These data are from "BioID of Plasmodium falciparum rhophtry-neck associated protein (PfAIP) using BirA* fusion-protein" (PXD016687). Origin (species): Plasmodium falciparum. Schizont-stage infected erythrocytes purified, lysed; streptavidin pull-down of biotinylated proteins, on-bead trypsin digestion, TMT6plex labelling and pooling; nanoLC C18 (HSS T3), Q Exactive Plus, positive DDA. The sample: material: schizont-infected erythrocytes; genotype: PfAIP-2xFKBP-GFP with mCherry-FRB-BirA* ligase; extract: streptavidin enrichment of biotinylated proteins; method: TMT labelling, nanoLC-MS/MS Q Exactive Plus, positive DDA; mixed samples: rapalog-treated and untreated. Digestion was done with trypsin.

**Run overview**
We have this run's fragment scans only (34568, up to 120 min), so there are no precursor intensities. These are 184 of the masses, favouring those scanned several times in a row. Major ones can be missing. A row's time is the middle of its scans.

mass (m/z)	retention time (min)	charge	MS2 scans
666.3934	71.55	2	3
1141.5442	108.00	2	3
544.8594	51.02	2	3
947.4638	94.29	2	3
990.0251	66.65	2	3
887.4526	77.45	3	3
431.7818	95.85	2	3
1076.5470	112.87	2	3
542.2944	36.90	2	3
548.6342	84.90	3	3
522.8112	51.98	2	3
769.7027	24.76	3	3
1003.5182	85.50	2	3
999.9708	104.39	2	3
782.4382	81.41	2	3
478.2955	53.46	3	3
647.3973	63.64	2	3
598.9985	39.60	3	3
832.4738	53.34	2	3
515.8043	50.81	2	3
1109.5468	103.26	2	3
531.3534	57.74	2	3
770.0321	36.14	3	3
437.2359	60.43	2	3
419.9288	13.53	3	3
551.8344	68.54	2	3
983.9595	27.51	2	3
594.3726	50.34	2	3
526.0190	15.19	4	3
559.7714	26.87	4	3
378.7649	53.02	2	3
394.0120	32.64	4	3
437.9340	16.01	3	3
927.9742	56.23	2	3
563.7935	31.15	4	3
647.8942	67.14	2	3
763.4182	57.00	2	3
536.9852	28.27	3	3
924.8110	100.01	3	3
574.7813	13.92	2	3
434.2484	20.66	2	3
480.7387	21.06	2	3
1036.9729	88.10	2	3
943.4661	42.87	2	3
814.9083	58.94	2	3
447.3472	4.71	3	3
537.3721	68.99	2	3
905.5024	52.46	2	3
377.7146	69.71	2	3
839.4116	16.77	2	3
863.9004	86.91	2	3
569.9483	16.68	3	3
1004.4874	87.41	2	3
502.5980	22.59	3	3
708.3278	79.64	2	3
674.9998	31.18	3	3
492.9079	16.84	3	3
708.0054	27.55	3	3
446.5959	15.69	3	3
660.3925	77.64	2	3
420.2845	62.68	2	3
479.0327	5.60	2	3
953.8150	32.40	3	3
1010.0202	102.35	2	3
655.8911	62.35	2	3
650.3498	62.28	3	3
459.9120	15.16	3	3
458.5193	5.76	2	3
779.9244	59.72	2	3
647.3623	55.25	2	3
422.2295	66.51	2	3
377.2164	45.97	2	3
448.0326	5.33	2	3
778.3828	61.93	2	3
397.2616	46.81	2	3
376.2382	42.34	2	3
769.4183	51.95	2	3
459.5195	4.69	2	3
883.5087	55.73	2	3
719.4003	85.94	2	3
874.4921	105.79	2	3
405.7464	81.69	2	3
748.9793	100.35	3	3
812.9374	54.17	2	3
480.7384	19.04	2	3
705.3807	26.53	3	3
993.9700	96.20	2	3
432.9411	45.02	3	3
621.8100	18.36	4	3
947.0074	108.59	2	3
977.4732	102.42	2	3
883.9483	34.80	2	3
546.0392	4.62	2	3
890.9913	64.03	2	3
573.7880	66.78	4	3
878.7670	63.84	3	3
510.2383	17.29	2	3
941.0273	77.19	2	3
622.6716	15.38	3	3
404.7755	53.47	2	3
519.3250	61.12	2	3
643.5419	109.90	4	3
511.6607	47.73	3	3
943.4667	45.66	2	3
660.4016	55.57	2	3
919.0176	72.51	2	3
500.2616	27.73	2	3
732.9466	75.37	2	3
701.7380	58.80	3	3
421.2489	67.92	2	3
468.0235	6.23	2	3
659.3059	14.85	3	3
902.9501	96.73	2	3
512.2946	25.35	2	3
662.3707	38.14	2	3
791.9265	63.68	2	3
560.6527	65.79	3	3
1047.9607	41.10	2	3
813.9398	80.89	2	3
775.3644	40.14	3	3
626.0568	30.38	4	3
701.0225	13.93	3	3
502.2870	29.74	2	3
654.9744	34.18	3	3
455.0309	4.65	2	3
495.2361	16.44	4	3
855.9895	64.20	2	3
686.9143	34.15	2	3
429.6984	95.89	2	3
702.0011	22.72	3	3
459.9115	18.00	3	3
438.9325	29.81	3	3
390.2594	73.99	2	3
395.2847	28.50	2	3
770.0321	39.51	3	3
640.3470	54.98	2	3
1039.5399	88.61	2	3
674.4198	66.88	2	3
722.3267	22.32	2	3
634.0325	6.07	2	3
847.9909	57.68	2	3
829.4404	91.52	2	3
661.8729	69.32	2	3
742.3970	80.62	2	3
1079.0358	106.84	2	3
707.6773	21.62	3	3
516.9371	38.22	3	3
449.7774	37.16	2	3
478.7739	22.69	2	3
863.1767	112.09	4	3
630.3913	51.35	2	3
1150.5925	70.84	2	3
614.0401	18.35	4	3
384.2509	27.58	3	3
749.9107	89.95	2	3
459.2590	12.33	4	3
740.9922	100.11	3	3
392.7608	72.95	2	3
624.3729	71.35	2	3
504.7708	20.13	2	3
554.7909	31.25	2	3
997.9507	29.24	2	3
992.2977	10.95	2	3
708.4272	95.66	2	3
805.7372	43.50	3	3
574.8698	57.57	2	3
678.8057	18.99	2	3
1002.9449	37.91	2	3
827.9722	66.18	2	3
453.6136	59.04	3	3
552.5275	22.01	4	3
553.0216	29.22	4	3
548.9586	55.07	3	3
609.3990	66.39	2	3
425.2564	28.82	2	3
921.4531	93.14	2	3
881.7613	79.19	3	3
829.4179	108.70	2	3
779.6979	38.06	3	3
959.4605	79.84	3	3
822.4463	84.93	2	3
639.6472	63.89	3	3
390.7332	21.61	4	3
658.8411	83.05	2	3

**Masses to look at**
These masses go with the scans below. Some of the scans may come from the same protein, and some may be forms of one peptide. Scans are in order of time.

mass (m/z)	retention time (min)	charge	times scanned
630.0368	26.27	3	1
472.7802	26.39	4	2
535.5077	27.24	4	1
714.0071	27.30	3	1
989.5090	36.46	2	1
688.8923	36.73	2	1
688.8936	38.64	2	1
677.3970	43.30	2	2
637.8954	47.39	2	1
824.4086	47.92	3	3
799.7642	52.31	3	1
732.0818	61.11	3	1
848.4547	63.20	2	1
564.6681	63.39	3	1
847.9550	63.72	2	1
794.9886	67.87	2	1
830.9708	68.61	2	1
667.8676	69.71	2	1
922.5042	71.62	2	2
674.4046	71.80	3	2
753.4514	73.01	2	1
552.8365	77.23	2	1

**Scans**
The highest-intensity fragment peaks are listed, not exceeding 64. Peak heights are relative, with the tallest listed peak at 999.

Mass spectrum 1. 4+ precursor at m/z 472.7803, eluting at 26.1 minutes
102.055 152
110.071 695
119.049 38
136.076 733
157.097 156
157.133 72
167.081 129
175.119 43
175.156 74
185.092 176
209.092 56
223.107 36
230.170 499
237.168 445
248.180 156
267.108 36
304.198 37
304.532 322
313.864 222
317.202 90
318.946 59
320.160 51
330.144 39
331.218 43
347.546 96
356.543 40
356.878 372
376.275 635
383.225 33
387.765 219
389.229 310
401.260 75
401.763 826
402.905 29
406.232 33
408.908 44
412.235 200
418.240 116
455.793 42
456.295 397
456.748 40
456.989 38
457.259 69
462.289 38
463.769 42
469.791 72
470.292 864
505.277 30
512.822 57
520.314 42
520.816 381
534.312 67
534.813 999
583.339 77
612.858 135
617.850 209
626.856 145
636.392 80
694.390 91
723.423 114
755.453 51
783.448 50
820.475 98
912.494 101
Annotated peaks:
y1 +K(+229.16)	376.275
y2(2+) +P	237.168
y3 +Y	636.392
y4 +S	723.423
y5 +P	820.475
b1 +(+229.16)-T	331.218
b3(2+) +NK(+229.16)	401.763
b4(2+) +H	470.292
b4(3+)	313.864
b5(2+) +E	534.813
b5(3+)	356.878
b6(2+) +P	583.339
b6(3+)	389.229
b7(2+) +S	626.856
b7(3+)	418.240
b7-H2O(2+)	617.850
PS-CO internal	157.097
PS-H2O internal	167.081
PS internal	185.092
HE internal	267.108
imm. E	102.055
imm. H	110.071
imm. Y	136.076
tag ion	230.170
Best match: (+229.16)-TNK(+229.16)HEPSYPK(+229.16)
Reliability: 99%

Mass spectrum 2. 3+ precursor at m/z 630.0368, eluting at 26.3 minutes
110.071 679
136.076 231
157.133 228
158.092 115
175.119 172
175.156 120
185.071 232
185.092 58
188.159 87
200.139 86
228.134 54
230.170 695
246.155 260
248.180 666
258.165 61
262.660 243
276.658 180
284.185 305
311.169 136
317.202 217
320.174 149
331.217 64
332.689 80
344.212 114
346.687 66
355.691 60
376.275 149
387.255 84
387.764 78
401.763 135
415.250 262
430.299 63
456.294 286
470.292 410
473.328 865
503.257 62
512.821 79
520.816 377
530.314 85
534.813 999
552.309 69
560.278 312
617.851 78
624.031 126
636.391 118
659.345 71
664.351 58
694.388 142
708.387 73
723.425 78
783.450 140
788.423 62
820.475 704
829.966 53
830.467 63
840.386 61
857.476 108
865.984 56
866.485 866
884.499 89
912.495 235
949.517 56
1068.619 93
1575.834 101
Same neutral mass as scan 1, at another charge and at about the same time. Shared peaks include that scan's b1, b3(2+), b4(2+), b5(2+), y1, y3, y4 and y5.
Annotated peaks:
y1 +K(+229.16)	376.275
y2 +P	473.328
y3 +Y	636.391
y4 +S	723.425
y5 +P	820.475
y6 +E	949.517
b1 +(+229.16)-T	331.217
b3(2+) +NK(+229.16)	401.763
b4(2+) +H	470.292
b5 +E	1068.619
b5(2+)	534.813
b8(2+) +PSY	708.387
b7-H2O(2+)	617.851
precursor-H2O(3+)	624.031
imm. H	110.071
imm. Y	136.076
tag ion	230.170
Best match: (+229.16)-TNK(+229.16)HEPSYPK(+229.16)
Reliability: 99%

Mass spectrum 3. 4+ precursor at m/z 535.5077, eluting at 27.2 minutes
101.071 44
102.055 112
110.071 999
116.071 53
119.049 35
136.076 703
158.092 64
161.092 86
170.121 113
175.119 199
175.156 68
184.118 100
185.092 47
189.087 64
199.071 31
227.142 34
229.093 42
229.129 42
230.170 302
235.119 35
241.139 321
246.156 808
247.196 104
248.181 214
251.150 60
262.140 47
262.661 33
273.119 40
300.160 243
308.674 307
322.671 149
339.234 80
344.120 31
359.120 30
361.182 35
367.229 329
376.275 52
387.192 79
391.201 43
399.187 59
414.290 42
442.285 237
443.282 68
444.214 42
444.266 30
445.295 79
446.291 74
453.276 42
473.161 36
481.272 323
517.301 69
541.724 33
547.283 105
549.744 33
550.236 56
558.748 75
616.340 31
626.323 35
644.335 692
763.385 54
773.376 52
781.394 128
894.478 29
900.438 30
Annotated peaks:
y1 +R	175.119
y2 +A	246.156
y3 +D	361.182
y5 +SV	547.283
y7 +HP	781.394
y7(2+)	391.201
y8 +L	894.478
b1 +(+229.16)-H	367.229
b1(2+)	184.118
b2 +N	481.272
b2(2+)	241.139
b3 +Y	644.335
b3(2+)	322.671
b4 +E	773.376
b4(2+)	387.192
b5(2+) +N	444.214
b7(2+) +ND	558.748
y1-NH3	158.092
y2-NH3	229.129
y7-H2O	763.385
b3-H2O	626.323
b7-H2O(2+)	549.744
b7-NH3(2+)	550.236
a1	339.234
a2	453.276
a3	616.340
PS internal	185.092
NN internal	229.093
HP internal	235.119
LH internal	251.150
NND internal	344.120
NDE internal	359.120
PSVD internal	399.187
ENND internal	473.161
imm. E	102.055
imm. H	110.071
imm. Y	136.076
tag ion	230.170
Best match: (+229.16)-HNYENNDELHPSVDAR
Reliability: 99%

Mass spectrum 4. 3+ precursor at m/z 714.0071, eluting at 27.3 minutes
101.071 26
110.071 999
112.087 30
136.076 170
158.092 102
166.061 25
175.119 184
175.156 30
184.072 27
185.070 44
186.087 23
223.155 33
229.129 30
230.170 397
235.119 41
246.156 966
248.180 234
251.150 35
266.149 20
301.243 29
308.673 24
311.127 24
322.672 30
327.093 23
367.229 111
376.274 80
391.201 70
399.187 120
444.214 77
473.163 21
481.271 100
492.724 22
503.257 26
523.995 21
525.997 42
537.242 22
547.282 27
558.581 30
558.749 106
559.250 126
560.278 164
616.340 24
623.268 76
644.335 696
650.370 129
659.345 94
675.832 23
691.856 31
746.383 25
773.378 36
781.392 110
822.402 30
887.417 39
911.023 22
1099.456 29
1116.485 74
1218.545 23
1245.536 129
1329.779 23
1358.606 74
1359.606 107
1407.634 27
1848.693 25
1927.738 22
Annotated peaks:
y1 +R	175.119
y2 +A	246.156
y5 +SVD	547.282
y7 +HP	781.392
y7(2+)	391.201
b1 +(+229.16)-H	367.229
b2 +N	481.271
b3 +Y	644.335
b3(2+)	322.672
b4 +E	773.378
b5 +N	887.417
b5(2+)	444.214
b7 +ND	1116.485
b7(2+)	558.749
b8 +E	1245.536
b8(2+)	623.268
b9 +L	1358.606
y1-NH3	158.092
y2-NH3	229.129
y9-H2O(2+)	503.257
b6-NH3(2+)	492.724
b7-NH3	1099.456
a3	616.340
LH-CO internal	223.155
HP internal	235.119
LH internal	251.150
PSVD internal	399.187
ENND internal	473.163
imm. H	110.071
imm. R-NH3	112.087
imm. Y	136.076
tag ion	230.170
b7(2+)+i	559.250
b9+i	1359.606
Best match: (+229.16)-HNYENNDELHPSVDAR selected as M+1
Reliability: 99%

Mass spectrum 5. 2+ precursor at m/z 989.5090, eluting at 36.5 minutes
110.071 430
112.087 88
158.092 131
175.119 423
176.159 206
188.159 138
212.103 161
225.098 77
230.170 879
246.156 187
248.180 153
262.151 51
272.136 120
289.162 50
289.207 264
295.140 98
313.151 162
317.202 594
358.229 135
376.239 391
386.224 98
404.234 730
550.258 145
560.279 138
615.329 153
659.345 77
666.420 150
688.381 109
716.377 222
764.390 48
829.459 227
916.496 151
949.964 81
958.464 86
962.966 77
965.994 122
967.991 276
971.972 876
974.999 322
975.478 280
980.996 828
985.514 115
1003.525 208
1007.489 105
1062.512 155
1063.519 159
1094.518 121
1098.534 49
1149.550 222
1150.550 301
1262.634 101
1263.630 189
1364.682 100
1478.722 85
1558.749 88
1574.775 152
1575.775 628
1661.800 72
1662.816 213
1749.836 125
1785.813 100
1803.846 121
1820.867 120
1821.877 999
Annotated peaks:
y1 +R	175.119
y2 +N	289.162
y5 +SSS	550.258
y7 +TL	764.390
y9 +PN	975.478
y10 +S	1062.512
y11 +S	1149.550
y12 +L	1262.634
y15 +PNT	1574.775
y16 +S	1661.800
b1 +(+229.16)-S	317.202
b2 +S	404.234
b4 +PN	615.329
b5 +T	716.377
b6 +L	829.459
b7 +S	916.496
b8 +S	1003.525
y1-NH3	158.092
y2-NH3	272.136
y9-NH3	958.464
b2-H2O	386.224
b8-H2O	985.514
a1	289.207
a2	376.239
a5	688.381
precursor-NH3(2+)	980.996
PN internal	212.103
PNT-H2O internal	295.140
PNT internal	313.151
imm. R-NH3	112.087
tag ion	230.170
y10+i	1063.519
y11+i	1150.550
Best match: (+229.16)-SSPNTLSSPNTLSSSNR
Reliability: 99%

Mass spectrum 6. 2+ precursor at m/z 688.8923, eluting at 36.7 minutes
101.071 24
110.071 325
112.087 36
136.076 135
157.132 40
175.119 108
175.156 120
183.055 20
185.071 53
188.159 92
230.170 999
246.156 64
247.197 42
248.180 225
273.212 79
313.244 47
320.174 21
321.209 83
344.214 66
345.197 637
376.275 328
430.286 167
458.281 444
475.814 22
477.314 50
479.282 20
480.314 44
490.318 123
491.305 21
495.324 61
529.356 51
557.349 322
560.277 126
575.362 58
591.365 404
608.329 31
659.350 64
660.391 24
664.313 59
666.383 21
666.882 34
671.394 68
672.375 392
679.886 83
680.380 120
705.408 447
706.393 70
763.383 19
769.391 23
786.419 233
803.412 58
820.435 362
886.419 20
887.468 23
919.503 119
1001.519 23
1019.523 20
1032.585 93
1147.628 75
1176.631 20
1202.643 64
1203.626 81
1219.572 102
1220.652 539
Annotated peaks:
y1 +K(+229.16)	376.275
y2 +N	490.318
y3 +T	591.365
y4 +N	705.408
y5 +N(+0.98)	820.435
y6 +V	919.503
y7 +I	1032.585
b1 +(+229.16)-D	345.197
b2 +I	458.281
b3 +V	557.349
b4 +N(+0.98)	672.375
b5 +N	786.419
b6 +T	887.468
y5-NH3	803.412
b5-NH3	769.391
a2	430.286
a3	529.356
precursor-H2O(2+)	679.886
precursor-NH3(2+)	680.380
tag ion	230.170
Best match: (+229.16)-DIVN(+0.98)NTNK(+229.16)
Reliability: 65%
Alternative assignments: (+229.16)-DIVNN(+0.98)TNK(+229.16) (confidence 35%)

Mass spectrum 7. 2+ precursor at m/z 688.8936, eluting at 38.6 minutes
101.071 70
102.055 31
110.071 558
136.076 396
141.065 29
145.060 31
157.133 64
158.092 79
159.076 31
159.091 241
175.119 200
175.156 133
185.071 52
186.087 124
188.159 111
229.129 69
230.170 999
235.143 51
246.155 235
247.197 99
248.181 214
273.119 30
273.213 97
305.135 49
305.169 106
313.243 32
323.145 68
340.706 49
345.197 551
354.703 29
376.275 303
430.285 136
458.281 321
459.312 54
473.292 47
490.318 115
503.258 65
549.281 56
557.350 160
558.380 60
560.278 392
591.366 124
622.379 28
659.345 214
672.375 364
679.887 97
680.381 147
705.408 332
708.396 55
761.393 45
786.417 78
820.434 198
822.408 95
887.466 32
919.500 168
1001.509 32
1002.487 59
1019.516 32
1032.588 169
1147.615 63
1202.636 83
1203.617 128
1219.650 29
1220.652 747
Annotated peaks:
y1 +K(+229.16)	376.275
y2 +N	490.318
y3 +T	591.366
y4 +N	705.408
y5 +N(+0.98)	820.434
y6 +V	919.500
y7 +I	1032.588
b1 +(+229.16)-D	345.197
b2 +I	458.281
b3 +V	557.350
b4 +N(+0.98)	672.375
b5 +N	786.417
b6 +T	887.466
b7 +N	1001.509
y2-NH3	473.292
a2	430.285
precursor-H2O(2+)	679.887
precursor-NH3(2+)	680.381
tag ion	230.170
Best match: (+229.16)-DIVN(+0.98)NTNK(+229.16)
Reliability: 99%

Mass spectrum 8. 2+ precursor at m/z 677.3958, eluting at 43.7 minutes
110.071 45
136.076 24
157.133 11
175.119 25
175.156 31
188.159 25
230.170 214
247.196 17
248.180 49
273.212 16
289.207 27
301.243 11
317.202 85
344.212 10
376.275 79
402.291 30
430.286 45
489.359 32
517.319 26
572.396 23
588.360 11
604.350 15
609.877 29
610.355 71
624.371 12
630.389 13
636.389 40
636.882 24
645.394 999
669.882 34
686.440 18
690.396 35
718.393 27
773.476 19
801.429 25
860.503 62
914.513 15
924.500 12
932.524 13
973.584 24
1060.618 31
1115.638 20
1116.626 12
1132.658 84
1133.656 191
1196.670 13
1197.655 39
Annotated peaks:
y1 +K(+229.16)	376.275
y2 +L	489.359
y3 +M(+15.99)	636.389
y6 +SSN	924.500
b1 +(+229.16)-S	317.202
b2 +I	430.286
b3 +S	517.319
b4 +S	604.350
b5 +N	718.393
y3-CH4SO	572.396
y4-CH4SO	686.440
y5-CH4SO	773.476
y6-CH4SO	860.503
y7-CH4SO	973.584
b6-CH4SO	801.429
b7-CH4SO	914.513
a1	289.207
a2	402.291
a5	690.396
precursor-CH4SO(2+)	645.394
tag ion	230.170
Best match: (+229.16)-SISSNM(+15.99)LK(+229.16)
Reliability: 99%

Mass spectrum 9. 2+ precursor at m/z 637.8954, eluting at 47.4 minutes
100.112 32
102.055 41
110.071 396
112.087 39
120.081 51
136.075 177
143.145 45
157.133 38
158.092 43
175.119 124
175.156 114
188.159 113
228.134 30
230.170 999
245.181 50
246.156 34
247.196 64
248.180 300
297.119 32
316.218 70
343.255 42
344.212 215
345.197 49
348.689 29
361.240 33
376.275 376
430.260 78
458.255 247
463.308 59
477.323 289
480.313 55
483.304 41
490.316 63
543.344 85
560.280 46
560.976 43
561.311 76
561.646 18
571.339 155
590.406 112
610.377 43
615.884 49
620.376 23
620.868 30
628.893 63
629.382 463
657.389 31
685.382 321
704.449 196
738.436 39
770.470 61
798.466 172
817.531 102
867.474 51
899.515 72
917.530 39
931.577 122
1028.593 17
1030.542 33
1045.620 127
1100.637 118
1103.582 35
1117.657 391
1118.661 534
Annotated peaks:
y1 +K(+229.16)	376.275
y2 +T	477.323
y3 +I	590.406
y4 +N	704.449
y5 +L	817.531
y6 +N	931.577
b1 +(+229.16)-N	344.212
b2 +N	458.255
b3 +L	571.339
b4 +N	685.382
b5 +I	798.466
b6 +T	899.515
a1	316.218
a2	430.260
a3	543.344
a4	657.389
a5	770.470
precursor-H2O(2+)	628.893
precursor-NH3(2+)	629.382
tag ion	230.170
Best match: (+229.16)-NNLNITK(+229.16)
Reliability: 75%
Alternative assignments: (+229.16)-NNINITK(+229.16) (confidence 10%)

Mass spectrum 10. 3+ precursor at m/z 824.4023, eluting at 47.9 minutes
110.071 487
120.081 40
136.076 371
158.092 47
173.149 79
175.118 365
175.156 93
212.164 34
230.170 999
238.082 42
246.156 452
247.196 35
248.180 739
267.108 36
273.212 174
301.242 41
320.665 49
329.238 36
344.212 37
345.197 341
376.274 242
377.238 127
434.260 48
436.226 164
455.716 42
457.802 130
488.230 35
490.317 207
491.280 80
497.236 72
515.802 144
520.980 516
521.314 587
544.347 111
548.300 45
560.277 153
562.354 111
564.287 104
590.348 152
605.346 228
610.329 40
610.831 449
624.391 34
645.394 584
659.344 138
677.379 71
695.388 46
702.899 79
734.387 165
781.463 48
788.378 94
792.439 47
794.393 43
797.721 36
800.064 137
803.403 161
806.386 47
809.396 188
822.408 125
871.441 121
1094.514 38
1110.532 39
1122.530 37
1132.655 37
Annotated peaks:
y1 +K(+229.16)	376.274
y2 +N	490.317
y3 +N(+0.98)	605.346
y4 +E	734.387
y5 +H	871.441
y5(2+)	436.226
b3 +(+229.16)-GNF	548.300
b8-CH4SO	1110.532
imm. H	110.071
imm. F	120.081
imm. Y	136.076
tag ion	230.170
Best match: (+229.16)-GNFM(+15.99)NTTYVNNVHEN(+0.98)NK(+229.16)
Reliability: 35%

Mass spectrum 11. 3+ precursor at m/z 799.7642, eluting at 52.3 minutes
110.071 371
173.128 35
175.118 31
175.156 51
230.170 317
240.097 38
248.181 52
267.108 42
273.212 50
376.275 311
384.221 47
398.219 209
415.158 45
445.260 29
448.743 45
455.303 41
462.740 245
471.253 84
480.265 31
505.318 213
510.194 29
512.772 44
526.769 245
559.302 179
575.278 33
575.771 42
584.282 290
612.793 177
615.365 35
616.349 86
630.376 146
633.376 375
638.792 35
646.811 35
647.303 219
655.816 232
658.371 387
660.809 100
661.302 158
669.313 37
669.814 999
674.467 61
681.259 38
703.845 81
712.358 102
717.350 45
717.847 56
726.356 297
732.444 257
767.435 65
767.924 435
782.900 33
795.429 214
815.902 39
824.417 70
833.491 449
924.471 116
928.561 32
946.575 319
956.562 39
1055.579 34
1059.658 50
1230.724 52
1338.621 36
Annotated peaks:
y1 +K(+229.16)	376.275
y2 +E	505.318
y3 +Q	633.376
y4 +V	732.444
y5 +T	833.491
y6 +L	946.575
y7 +I	1059.658
y9 +GN	1230.724
b2 +(+229.16)-TN	445.260
b3 +N	559.302
b4 +V	658.371
b5 +H	795.429
b5(2+)	398.219
b6 +E	924.471
b6(2+)	462.740
b7(2+) +Q	526.769
b8(2+) +D	584.282
b9(2+) +G	612.793
b10 +N	1338.621
b10(2+)	669.814
b11(2+) +I	726.356
b12(2+) +L	782.900
y3-H2O	615.365
y3-NH3	616.349
y6-H2O	928.561
b8-H2O(2+)	575.278
b8-NH3(2+)	575.771
b10-H2O(2+)	660.809
b10-NH3(2+)	661.302
b11-H2O(2+)	717.350
b11-NH3(2+)	717.847
b13-H2O(2+)	824.417
a4	630.376
a5	767.435
HE internal	267.108
QDGN internal	415.158
HEQD internal	510.194
imm. H	110.071
tag ion	230.170
Best match: (+229.16)-TNNVHEQDGNILTVQEK(+229.16)
Reliability: 99%

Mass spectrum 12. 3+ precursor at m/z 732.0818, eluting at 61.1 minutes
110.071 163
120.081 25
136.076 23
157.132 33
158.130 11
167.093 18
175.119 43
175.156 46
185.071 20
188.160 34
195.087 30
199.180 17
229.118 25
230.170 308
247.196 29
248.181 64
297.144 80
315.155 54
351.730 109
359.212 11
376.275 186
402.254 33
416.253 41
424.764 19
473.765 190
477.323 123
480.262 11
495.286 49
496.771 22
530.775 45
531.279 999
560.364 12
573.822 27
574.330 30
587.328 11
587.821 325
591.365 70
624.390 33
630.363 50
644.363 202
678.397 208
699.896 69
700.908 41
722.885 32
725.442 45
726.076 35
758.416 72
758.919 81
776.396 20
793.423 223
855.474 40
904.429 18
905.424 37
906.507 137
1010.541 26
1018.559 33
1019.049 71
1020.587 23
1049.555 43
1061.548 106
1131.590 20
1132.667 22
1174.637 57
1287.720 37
Annotated peaks:
y1 +K(+229.16)	376.275
y2 +T	477.323
y3 +N	591.365
y4 +S	678.397
y5 +D	793.423
y6 +I	906.507
y8 +II	1132.667
b2(2+) +(+229.16)-K(+229.16)D	351.730
b3(2+) +E	416.253
b4(2+) +D	473.765
b5 +D	1061.548
b5(2+)	531.279
b6 +I	1174.637
b6(2+)	587.821
b7 +I	1287.720
b7(2+)	644.363
b8(2+) +I	700.908
b9(2+) +D	758.416
y5-NH3	776.396
precursor-NH3(3+)	726.076
DI internal	229.118
tag ion	230.170
b9(2+)+i	758.919
Best match: (+229.16)-K(+229.16)DEDDIIIDSNTK(+229.16) selected as M+1
Reliability: 99%

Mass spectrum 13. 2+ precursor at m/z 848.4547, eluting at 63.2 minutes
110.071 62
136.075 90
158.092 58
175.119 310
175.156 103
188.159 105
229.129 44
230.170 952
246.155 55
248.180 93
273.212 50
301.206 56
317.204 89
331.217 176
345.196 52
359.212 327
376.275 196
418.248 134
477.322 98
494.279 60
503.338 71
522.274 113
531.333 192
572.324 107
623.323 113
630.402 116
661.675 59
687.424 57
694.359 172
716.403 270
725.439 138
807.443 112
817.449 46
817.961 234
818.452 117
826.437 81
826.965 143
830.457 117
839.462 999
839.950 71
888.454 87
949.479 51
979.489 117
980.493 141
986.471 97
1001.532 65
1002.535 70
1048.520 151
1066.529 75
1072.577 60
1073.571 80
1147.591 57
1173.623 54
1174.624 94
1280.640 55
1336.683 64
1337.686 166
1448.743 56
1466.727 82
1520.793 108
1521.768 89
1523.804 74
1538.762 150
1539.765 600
Annotated peaks:
y1 +R	175.119
y2 +A	246.155
y7	716.403
y9 +GD	888.454
y10 +L	1001.532
y11 +A	1072.577
y12 +T	1173.623
y13 +Y	1336.683
b1 +(+229.16)-E	359.212
b2 +Y	522.274
b3 +T	623.323
b4 +A	694.359
b5 +L	807.443
b7 +GD	979.489
b8 +S	1066.529
y1-NH3	158.092
y2-NH3	229.129
b8-H2O	1048.520
b9-H2O	1147.591
a1	331.217
a2	494.279
imm. Y	136.075
tag ion	230.170
b7+i	980.493
y10+i	1002.535
y11+i	1073.571
y12+i	1174.624
y13+i	1337.686
Best match: (+229.16)-EYTALGDSVNVAAR selected as M+1
Reliability: 99%

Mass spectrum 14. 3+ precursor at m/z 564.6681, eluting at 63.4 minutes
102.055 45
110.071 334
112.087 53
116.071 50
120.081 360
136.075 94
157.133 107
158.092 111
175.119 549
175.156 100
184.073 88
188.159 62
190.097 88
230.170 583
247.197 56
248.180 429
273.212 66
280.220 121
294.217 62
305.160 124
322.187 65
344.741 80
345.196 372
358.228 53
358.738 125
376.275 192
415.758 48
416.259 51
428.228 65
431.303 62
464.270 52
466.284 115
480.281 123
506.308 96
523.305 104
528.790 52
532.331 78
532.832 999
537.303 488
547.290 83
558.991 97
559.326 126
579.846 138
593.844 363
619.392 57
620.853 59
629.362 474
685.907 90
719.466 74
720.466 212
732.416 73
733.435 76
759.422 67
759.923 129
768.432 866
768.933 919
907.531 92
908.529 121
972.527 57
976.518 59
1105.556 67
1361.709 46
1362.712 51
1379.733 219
Annotated peaks:
y1 +R	175.119
y2 +F	322.187
y4 +AI	506.308
y5 +L	619.392
y6 +N	733.435
y8 +NE	976.518
y9 +E	1105.556
b1(2+) +(+229.16)-K(+229.16)	294.217
b2(2+) +E	358.738
b3(2+) +N	415.758
b4(2+) +E	480.281
b5(2+) +N	537.303
b6(2+) +L	593.844
b7(2+) +A	629.362
b8(2+) +I	685.907
y1-NH3	158.092
y2-NH3	305.160
b5-NH3(2+)	528.790
b7-NH3(2+)	620.853
precursor-NH3(3+)	558.991
imm. E	102.055
imm. R-NH3	112.087
imm. F	120.081
tag ion	230.170
b3(2+)+i	416.259
precursor-NH3(3+)+i	559.326
Best match: (+229.16)-K(+229.16)ENENLAIFR
Reliability: 99%

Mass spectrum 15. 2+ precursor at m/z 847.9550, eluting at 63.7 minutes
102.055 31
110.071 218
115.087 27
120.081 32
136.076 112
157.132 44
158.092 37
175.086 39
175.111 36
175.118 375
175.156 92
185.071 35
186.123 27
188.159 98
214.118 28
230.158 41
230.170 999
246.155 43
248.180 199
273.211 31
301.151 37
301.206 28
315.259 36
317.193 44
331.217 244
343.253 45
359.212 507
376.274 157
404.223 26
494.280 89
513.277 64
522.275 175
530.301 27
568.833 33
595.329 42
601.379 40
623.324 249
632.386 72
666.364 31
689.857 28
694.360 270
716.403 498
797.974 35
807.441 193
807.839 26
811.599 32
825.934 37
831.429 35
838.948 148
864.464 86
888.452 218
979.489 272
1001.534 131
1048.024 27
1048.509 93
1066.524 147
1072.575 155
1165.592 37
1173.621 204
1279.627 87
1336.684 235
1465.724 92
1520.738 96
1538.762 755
Annotated peaks:
y1 +R	175.118
y2 +A	246.155
y3 +A	317.193
y5 +NV	530.301
y7 +SV	716.403
y8 +D	831.429
y9 +G	888.452
y10 +L	1001.534
y11 +A	1072.575
y12 +T	1173.621
y13 +Y	1336.684
b1 +(+229.16)-E	359.212
b2 +Y	522.275
b3 +T	623.324
b4 +A	694.360
b5 +L	807.441
b6 +G	864.464
b7 +D	979.489
b8 +S	1066.524
b9 +V	1165.592
b10 +N	1279.627
y1-NH3	158.092
y5-NH3	513.277
b8-H2O	1048.509
a1	331.217
a2	494.280
a3	595.329
a4	666.364
precursor-H2O(2+)	838.948
VN-CO internal	186.123
VN internal	214.118
SVN internal	301.151
imm. E	102.055
imm. Y	136.076
tag ion	230.170
Best match: (+229.16)-EYTALGDSVNVAAR
Reliability: 99%

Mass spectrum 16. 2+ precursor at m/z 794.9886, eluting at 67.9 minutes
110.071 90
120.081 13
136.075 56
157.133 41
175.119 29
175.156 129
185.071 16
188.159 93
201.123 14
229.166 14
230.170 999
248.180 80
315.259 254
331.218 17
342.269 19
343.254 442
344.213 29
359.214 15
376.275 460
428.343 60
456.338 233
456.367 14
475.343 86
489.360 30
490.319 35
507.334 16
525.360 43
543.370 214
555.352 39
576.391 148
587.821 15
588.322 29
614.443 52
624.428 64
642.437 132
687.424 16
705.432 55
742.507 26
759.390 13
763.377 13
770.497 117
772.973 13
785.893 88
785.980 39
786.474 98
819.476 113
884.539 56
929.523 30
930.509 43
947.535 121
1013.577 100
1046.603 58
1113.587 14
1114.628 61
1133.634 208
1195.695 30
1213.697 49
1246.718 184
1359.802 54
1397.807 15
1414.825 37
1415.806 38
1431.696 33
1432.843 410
Annotated peaks:
y1 +K(+229.16)	376.275
y2 +V	475.343
y3 +T	576.391
y4 +E	705.432
y5 +N	819.476
y6 +Q	947.535
y7 +V	1046.603
y8 +S	1133.634
y9 +I	1246.718
b1 +(+229.16)-I	343.254
b2 +I	456.338
b3 +S	543.370
b4 +V	642.437
b5 +Q	770.497
b6 +N	884.539
b7 +E	1013.577
b8 +T	1114.628
b9 +V	1213.697
y4-H2O	687.424
y6-H2O	929.523
y6-NH3	930.509
b3-H2O	525.360
b4-H2O	624.428
b9-H2O	1195.695
a1	315.259
a2	428.343
a4	614.443
a5	742.507
precursor-H2O(2+)	785.980
precursor-NH3(2+)	786.474
IS internal	201.123
tag ion	230.170
Best match: (+229.16)-IISVQNETVK(+229.16)
Reliability: 99%

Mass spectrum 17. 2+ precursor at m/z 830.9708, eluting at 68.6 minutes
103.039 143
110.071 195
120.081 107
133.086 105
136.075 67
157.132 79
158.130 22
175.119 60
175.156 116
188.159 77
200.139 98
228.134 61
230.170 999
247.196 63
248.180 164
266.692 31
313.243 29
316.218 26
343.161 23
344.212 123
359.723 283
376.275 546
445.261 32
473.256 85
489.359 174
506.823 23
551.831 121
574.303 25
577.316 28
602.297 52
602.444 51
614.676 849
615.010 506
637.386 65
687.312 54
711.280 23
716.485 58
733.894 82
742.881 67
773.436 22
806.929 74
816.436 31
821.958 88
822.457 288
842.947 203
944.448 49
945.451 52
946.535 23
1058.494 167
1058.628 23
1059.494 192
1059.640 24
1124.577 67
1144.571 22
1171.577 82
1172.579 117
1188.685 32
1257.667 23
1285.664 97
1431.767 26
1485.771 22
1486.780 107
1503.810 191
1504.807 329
Annotated peaks:
y1 +K(+229.16)	376.275
y2 +I	489.359
y3 +I	602.444
y4 +N	716.485
b1 +(+229.16)-N	344.212
b2 +E	473.256
b3 +E	602.297
b6 +NDL	944.448
b7 +N	1058.494
b8 +I	1171.577
a1	316.218
a2	445.261
a3	574.303
precursor-NH3(2+)	821.958
tag ion	230.170
precursor-NH3(2+)+i	822.457
b6+i	945.451
b7+i	1059.494
b8+i	1172.579
Best match: (+229.16)-NEENDLNIIK(+229.16) selected as M+1
Reliability: 99%

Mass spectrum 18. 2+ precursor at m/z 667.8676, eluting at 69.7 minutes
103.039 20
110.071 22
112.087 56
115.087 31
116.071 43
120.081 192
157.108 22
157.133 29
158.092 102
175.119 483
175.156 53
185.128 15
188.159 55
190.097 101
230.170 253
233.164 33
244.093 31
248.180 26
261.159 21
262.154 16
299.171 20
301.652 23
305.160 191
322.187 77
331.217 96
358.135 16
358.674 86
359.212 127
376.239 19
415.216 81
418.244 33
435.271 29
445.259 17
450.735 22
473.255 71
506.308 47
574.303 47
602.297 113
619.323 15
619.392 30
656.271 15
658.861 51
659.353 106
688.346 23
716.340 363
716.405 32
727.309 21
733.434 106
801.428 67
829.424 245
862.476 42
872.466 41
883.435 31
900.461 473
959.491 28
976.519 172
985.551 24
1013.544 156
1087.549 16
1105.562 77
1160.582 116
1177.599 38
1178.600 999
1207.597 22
Against scan 14, this peptide measures about 357.26 Da lighter. Recurring here: scan 14's y1, y2, y4, y5, y6 and y8.
Annotated peaks:
y1 +R	175.119
y2 +F	322.187
y3 +I	435.271
y4 +A	506.308
y5 +L	619.392
y6 +N	733.434
y7 +E	862.476
y8 +N	976.519
b1 +(+229.16)-E	359.212
b2 +N	473.255
b3 +E	602.297
b4 +N	716.340
b5 +L	829.424
b6 +A	900.461
b7 +I	1013.544
y1-H2O	157.108
y1-NH3	158.092
y2-NH3	305.160
y3-NH3	418.244
y6-NH3	716.405
y8-NH3	959.491
b6-NH3	883.435
a1	331.217
a2	445.259
a3	574.303
a4	688.346
a5	801.428
a6	872.466
a7	985.551
precursor-H2O(2+)	658.861
precursor-NH3(2+)	659.353
LA-CO internal	157.133
LA internal	185.128
IF-CO internal	233.164
NE internal	244.093
IF internal	261.159
NLA internal	299.171
NEN internal	358.135
imm. R-NH3	112.087
imm. F	120.081
tag ion	230.170
Best match: (+229.16)-ENENLAIFR
Reliability: 99%

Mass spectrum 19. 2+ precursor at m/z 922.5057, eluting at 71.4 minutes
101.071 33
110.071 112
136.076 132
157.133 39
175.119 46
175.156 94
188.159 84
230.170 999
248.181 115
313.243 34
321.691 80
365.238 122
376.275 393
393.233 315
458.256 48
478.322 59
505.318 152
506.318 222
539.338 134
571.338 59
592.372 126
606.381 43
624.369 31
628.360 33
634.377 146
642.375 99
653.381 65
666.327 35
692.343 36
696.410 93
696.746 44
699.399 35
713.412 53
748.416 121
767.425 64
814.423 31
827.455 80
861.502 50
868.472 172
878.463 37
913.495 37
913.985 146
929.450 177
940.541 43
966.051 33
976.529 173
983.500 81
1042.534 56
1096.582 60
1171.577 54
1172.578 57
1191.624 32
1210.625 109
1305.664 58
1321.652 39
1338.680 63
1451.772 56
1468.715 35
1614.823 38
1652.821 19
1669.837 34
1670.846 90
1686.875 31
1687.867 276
Annotated peaks:
y1 +K(+229.16)	376.275
y2 +Y	539.338
y3 +N	653.381
y4 +N	767.425
y5 +T	868.472
y6 +D	983.500
y7 +L	1096.582
y8 +N	1210.625
y9 +Q	1338.680
y10 +L	1451.772
b1 +(+229.16)-Y	393.233
b2 +L	506.318
b3 +Q	634.377
b4 +N	748.416
b5 +L	861.502
b6 +D	976.529
b8 +TN	1191.624
b9 +N	1305.664
b10 +Y	1468.715
y9-NH3	1321.652
a1	365.238
a2	478.322
a3	606.381
precursor-H2O(2+)	913.495
precursor-NH3(2+)	913.985
imm. Q	101.071
imm. Y	136.076
tag ion	230.170
Best match: (+229.16)-YLQNLDTNNYK(+229.16)
Reliability: 99%

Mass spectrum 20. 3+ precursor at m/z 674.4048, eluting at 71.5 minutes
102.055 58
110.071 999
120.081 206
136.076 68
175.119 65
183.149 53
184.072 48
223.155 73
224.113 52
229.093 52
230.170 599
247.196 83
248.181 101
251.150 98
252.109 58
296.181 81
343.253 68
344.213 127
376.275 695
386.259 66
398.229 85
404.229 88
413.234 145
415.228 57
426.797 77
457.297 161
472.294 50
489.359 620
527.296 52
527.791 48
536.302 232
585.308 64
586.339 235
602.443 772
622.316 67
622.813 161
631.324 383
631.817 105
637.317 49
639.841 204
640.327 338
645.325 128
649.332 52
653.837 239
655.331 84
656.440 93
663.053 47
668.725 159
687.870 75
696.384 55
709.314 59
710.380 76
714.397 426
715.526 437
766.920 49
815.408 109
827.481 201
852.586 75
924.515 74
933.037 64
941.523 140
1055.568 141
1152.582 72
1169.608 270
Annotated peaks:
y1 +K(+229.16)	376.275
y2 +I	489.359
y3 +I	602.443
y4 +L	715.526
y5 +H	852.586
y5(2+)	426.797
b1 +(+229.16)-N	344.213
b2 +I	457.297
b3 +E	586.339
b4 +Q	714.397
b5 +I	827.481
b6 +N	941.523
b7 +N	1055.568
b8 +N	1169.608
b9(2+) +H	653.837
b10(2+) +L	710.380
b11(2+) +I	766.920
b4-H2O	696.384
b8-NH3	1152.582
b9-NH3(2+)	645.325
precursor-NH3(3+)	668.725
HL-CO internal	223.155
NH-CO internal	224.113
NN internal	229.093
HL internal	251.150
NH internal	252.109
imm. E	102.055
imm. H	110.071
tag ion	230.170
Best match: (+229.16)-NIEQINNNHLIIK(+229.16)
Reliability: 99%

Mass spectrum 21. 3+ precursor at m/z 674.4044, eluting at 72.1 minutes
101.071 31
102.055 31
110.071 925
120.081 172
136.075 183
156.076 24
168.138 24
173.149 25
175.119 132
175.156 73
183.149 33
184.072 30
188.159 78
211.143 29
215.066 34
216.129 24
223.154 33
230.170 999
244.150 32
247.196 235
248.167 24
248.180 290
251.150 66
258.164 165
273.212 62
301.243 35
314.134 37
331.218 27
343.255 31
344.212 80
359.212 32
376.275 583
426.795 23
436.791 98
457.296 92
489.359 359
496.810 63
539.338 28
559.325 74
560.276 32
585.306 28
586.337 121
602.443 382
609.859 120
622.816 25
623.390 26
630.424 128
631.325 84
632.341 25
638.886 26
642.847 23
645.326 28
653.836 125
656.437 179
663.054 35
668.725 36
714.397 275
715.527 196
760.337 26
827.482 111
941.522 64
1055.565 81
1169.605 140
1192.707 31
Same precursor as scan 20. The peaks in common include scan 20's b7, b8, b9(2+), y1, y2, y3, y4 and y5(2+).
Annotated peaks:
y1 +K(+229.16)	376.275
y2 +I	489.359
y3 +I	602.443
y4 +L	715.527
y5(2+) +H	426.795
b1 +(+229.16)-N	344.212
b2 +I	457.296
b3 +E	586.337
b4 +Q	714.397
b5 +I	827.482
b6 +N	941.522
b7 +N	1055.565
b8 +N	1169.605
b9(2+) +H	653.836
b9-NH3(2+)	645.326
precursor-NH3(3+)	668.725
HL-CO internal	223.154
HL internal	251.150
imm. Q	101.071
imm. E	102.055
imm. H	110.071
tag ion	230.170
Best match: (+229.16)-NIEQINNNHLIIK(+229.16)
Reliability: 99%

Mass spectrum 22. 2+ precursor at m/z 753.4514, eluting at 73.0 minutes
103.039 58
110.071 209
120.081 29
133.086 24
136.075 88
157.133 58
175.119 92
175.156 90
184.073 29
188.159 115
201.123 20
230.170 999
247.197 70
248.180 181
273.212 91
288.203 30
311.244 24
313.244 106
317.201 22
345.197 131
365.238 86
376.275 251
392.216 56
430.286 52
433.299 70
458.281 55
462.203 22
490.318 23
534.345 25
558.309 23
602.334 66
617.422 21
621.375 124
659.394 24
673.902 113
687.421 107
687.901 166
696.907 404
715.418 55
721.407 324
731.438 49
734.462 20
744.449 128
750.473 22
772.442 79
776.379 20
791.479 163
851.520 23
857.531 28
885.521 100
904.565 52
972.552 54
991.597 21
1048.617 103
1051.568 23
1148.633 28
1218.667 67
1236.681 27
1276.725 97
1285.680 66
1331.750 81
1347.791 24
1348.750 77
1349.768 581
Annotated peaks:
y1 +K(+229.16)	376.275
y2 +G	433.299
y3 +T	534.345
y4 +S	621.375
y5 +I	734.462
y6 +G	791.479
y7 +I	904.565
y8 +S	991.597
y9 +G	1048.617
b2 +(+229.16)-LN(+0.98)	458.281
b4 +GS	602.334
b5 +I	715.418
b6 +G	772.442
b7 +I	885.521
b8 +S	972.552
a2	430.286
a5	687.421
a7	857.531
precursor-H2O(2+)	744.449
tag ion	230.170
Best match: (+229.16)-LN(+0.98)GSIGISTGK(+229.16)
Reliability: 95%

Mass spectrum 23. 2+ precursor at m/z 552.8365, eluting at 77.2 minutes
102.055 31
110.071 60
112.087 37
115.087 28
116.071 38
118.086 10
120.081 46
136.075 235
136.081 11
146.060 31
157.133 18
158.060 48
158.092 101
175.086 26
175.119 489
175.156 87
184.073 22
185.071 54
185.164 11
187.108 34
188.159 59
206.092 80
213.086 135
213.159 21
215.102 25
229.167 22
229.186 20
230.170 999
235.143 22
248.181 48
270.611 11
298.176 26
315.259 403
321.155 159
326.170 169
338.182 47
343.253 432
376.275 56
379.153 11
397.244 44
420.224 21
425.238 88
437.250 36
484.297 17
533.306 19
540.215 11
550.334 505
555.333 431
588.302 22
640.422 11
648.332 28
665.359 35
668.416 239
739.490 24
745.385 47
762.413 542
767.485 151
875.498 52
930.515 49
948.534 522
Annotated peaks:
y1 +R	175.119
y2 +Y	338.182
y3 +V	437.250
y4 +I	550.334
y5 +D	665.359
y6 +P	762.413
b1 +(+229.16)-I	343.253
b3 +PD	555.333
b4 +I	668.416
b5 +V	767.485
y1-NH3	158.092
y2-NH3	321.155
y3-NH3	420.224
y4-NH3	533.306
y5-NH3	648.332
y6-NH3	745.385
a1	315.259
a4	640.422
a5	739.490
IV-CO internal	185.164
PD internal	213.086
IV internal	213.159
PDI internal	326.170
PDIV internal	425.238
PDIVY internal	588.302
imm. R-NH3	112.087
imm. Y	136.075
tag ion	230.170
Best match: (+229.16)-IPDIVYR
Reliability: 99%

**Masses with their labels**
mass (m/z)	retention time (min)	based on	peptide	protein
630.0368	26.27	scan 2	(+229.16)-TNK(+229.16)HEPSYPK(+229.16)	Adenylyl cyclase beta (C0H4R1)
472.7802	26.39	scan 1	(+229.16)-TNK(+229.16)HEPSYPK(+229.16)	Adenylyl cyclase beta (C0H4R1)
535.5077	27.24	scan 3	(+229.16)-HNYENNDELHPSVDAR	Adenylyl cyclase beta (C0H4R1)
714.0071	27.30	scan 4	(+229.16)-HNYENNDELHPSVDAR selected as M+1	Adenylyl cyclase beta (C0H4R1)
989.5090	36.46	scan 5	(+229.16)-SSPNTLSSPNTLSSSNR	Cg1 protein (Q8IBZ8)
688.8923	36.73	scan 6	(+229.16)-DIVN(+0.98)NTNK(+229.16) (site uncertain)	Adenylyl cyclase beta (C0H4R1)
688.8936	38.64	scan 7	(+229.16)-DIVN(+0.98)NTNK(+229.16)	Adenylyl cyclase beta (C0H4R1)
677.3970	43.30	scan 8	(+229.16)-SISSNM(+15.99)LK(+229.16)	Bromodomain protein, putative (Q8I240)
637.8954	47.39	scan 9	(+229.16)-NNLNITK(+229.16) (I or L uncertain)	WD repeat-containing protein, putative (Q8IHX6)
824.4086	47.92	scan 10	(+229.16)-GNFM(+15.99)NTTYVNNVHEN(+0.98)NK(+229.16) (only a guess)	Adenylyl cyclase beta (C0H4R1), if the peptide is right
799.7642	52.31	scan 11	(+229.16)-TNNVHEQDGNILTVQEK(+229.16)	Bromodomain protein, putative (Q8I240)
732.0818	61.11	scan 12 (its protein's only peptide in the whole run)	(+229.16)-K(+229.16)DEDDIIIDSNTK(+229.16) selected as M+1	GTPase-activating protein, putative (Q8I379) (rests on one peptide)
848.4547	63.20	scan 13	(+229.16)-EYTALGDSVNVAAR selected as M+1	Adenylyl cyclase beta (C0H4R1)
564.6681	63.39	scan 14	(+229.16)-K(+229.16)ENENLAIFR	Adenylyl cyclase beta (C0H4R1)
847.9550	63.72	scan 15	(+229.16)-EYTALGDSVNVAAR	Adenylyl cyclase beta (C0H4R1)
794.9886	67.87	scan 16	(+229.16)-IISVQNETVK(+229.16)	Adenylyl cyclase beta (C0H4R1)
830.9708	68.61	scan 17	(+229.16)-NEENDLNIIK(+229.16) selected as M+1	Bromodomain protein, putative (Q8I240)
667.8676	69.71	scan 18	(+229.16)-ENENLAIFR	Adenylyl cyclase beta (C0H4R1)
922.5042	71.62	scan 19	(+229.16)-YLQNLDTNNYK(+229.16)	Adenylyl cyclase beta (C0H4R1)
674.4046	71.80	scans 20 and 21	(+229.16)-NIEQINNNHLIIK(+229.16)	Adenylyl cyclase beta (C0H4R1)
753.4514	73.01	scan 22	(+229.16)-LN(+0.98)GSIGISTGK(+229.16)	Adenylyl cyclase beta (C0H4R1)
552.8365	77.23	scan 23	(+229.16)-IPDIVYR	Adenylyl cyclase beta (C0H4R1)

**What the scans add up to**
- Scans 1, 2, 3, 4, 6, 7, 13, 14, 15, 16, 18, 19, 20, 21, 22 and 23: 11 peptides of Adenylyl cyclase beta (PF3D7_0802600, C0H4R1). These scans cover residues 73-82, 589-595, 696-706, 719-732, 890-900, 915-927, 1376-1385, 1714-1721, 1921-1936 and 2073-2082 of its 2279 residues. Scan 10 may belong here too.
- Scans 8, 11 and 17: 3 peptides of Bromodomain protein, putative (PF3D7_0110500, Q8I240). These scans cover residues 484-493, 976-983 and 1781-1797 of its 2285 residues.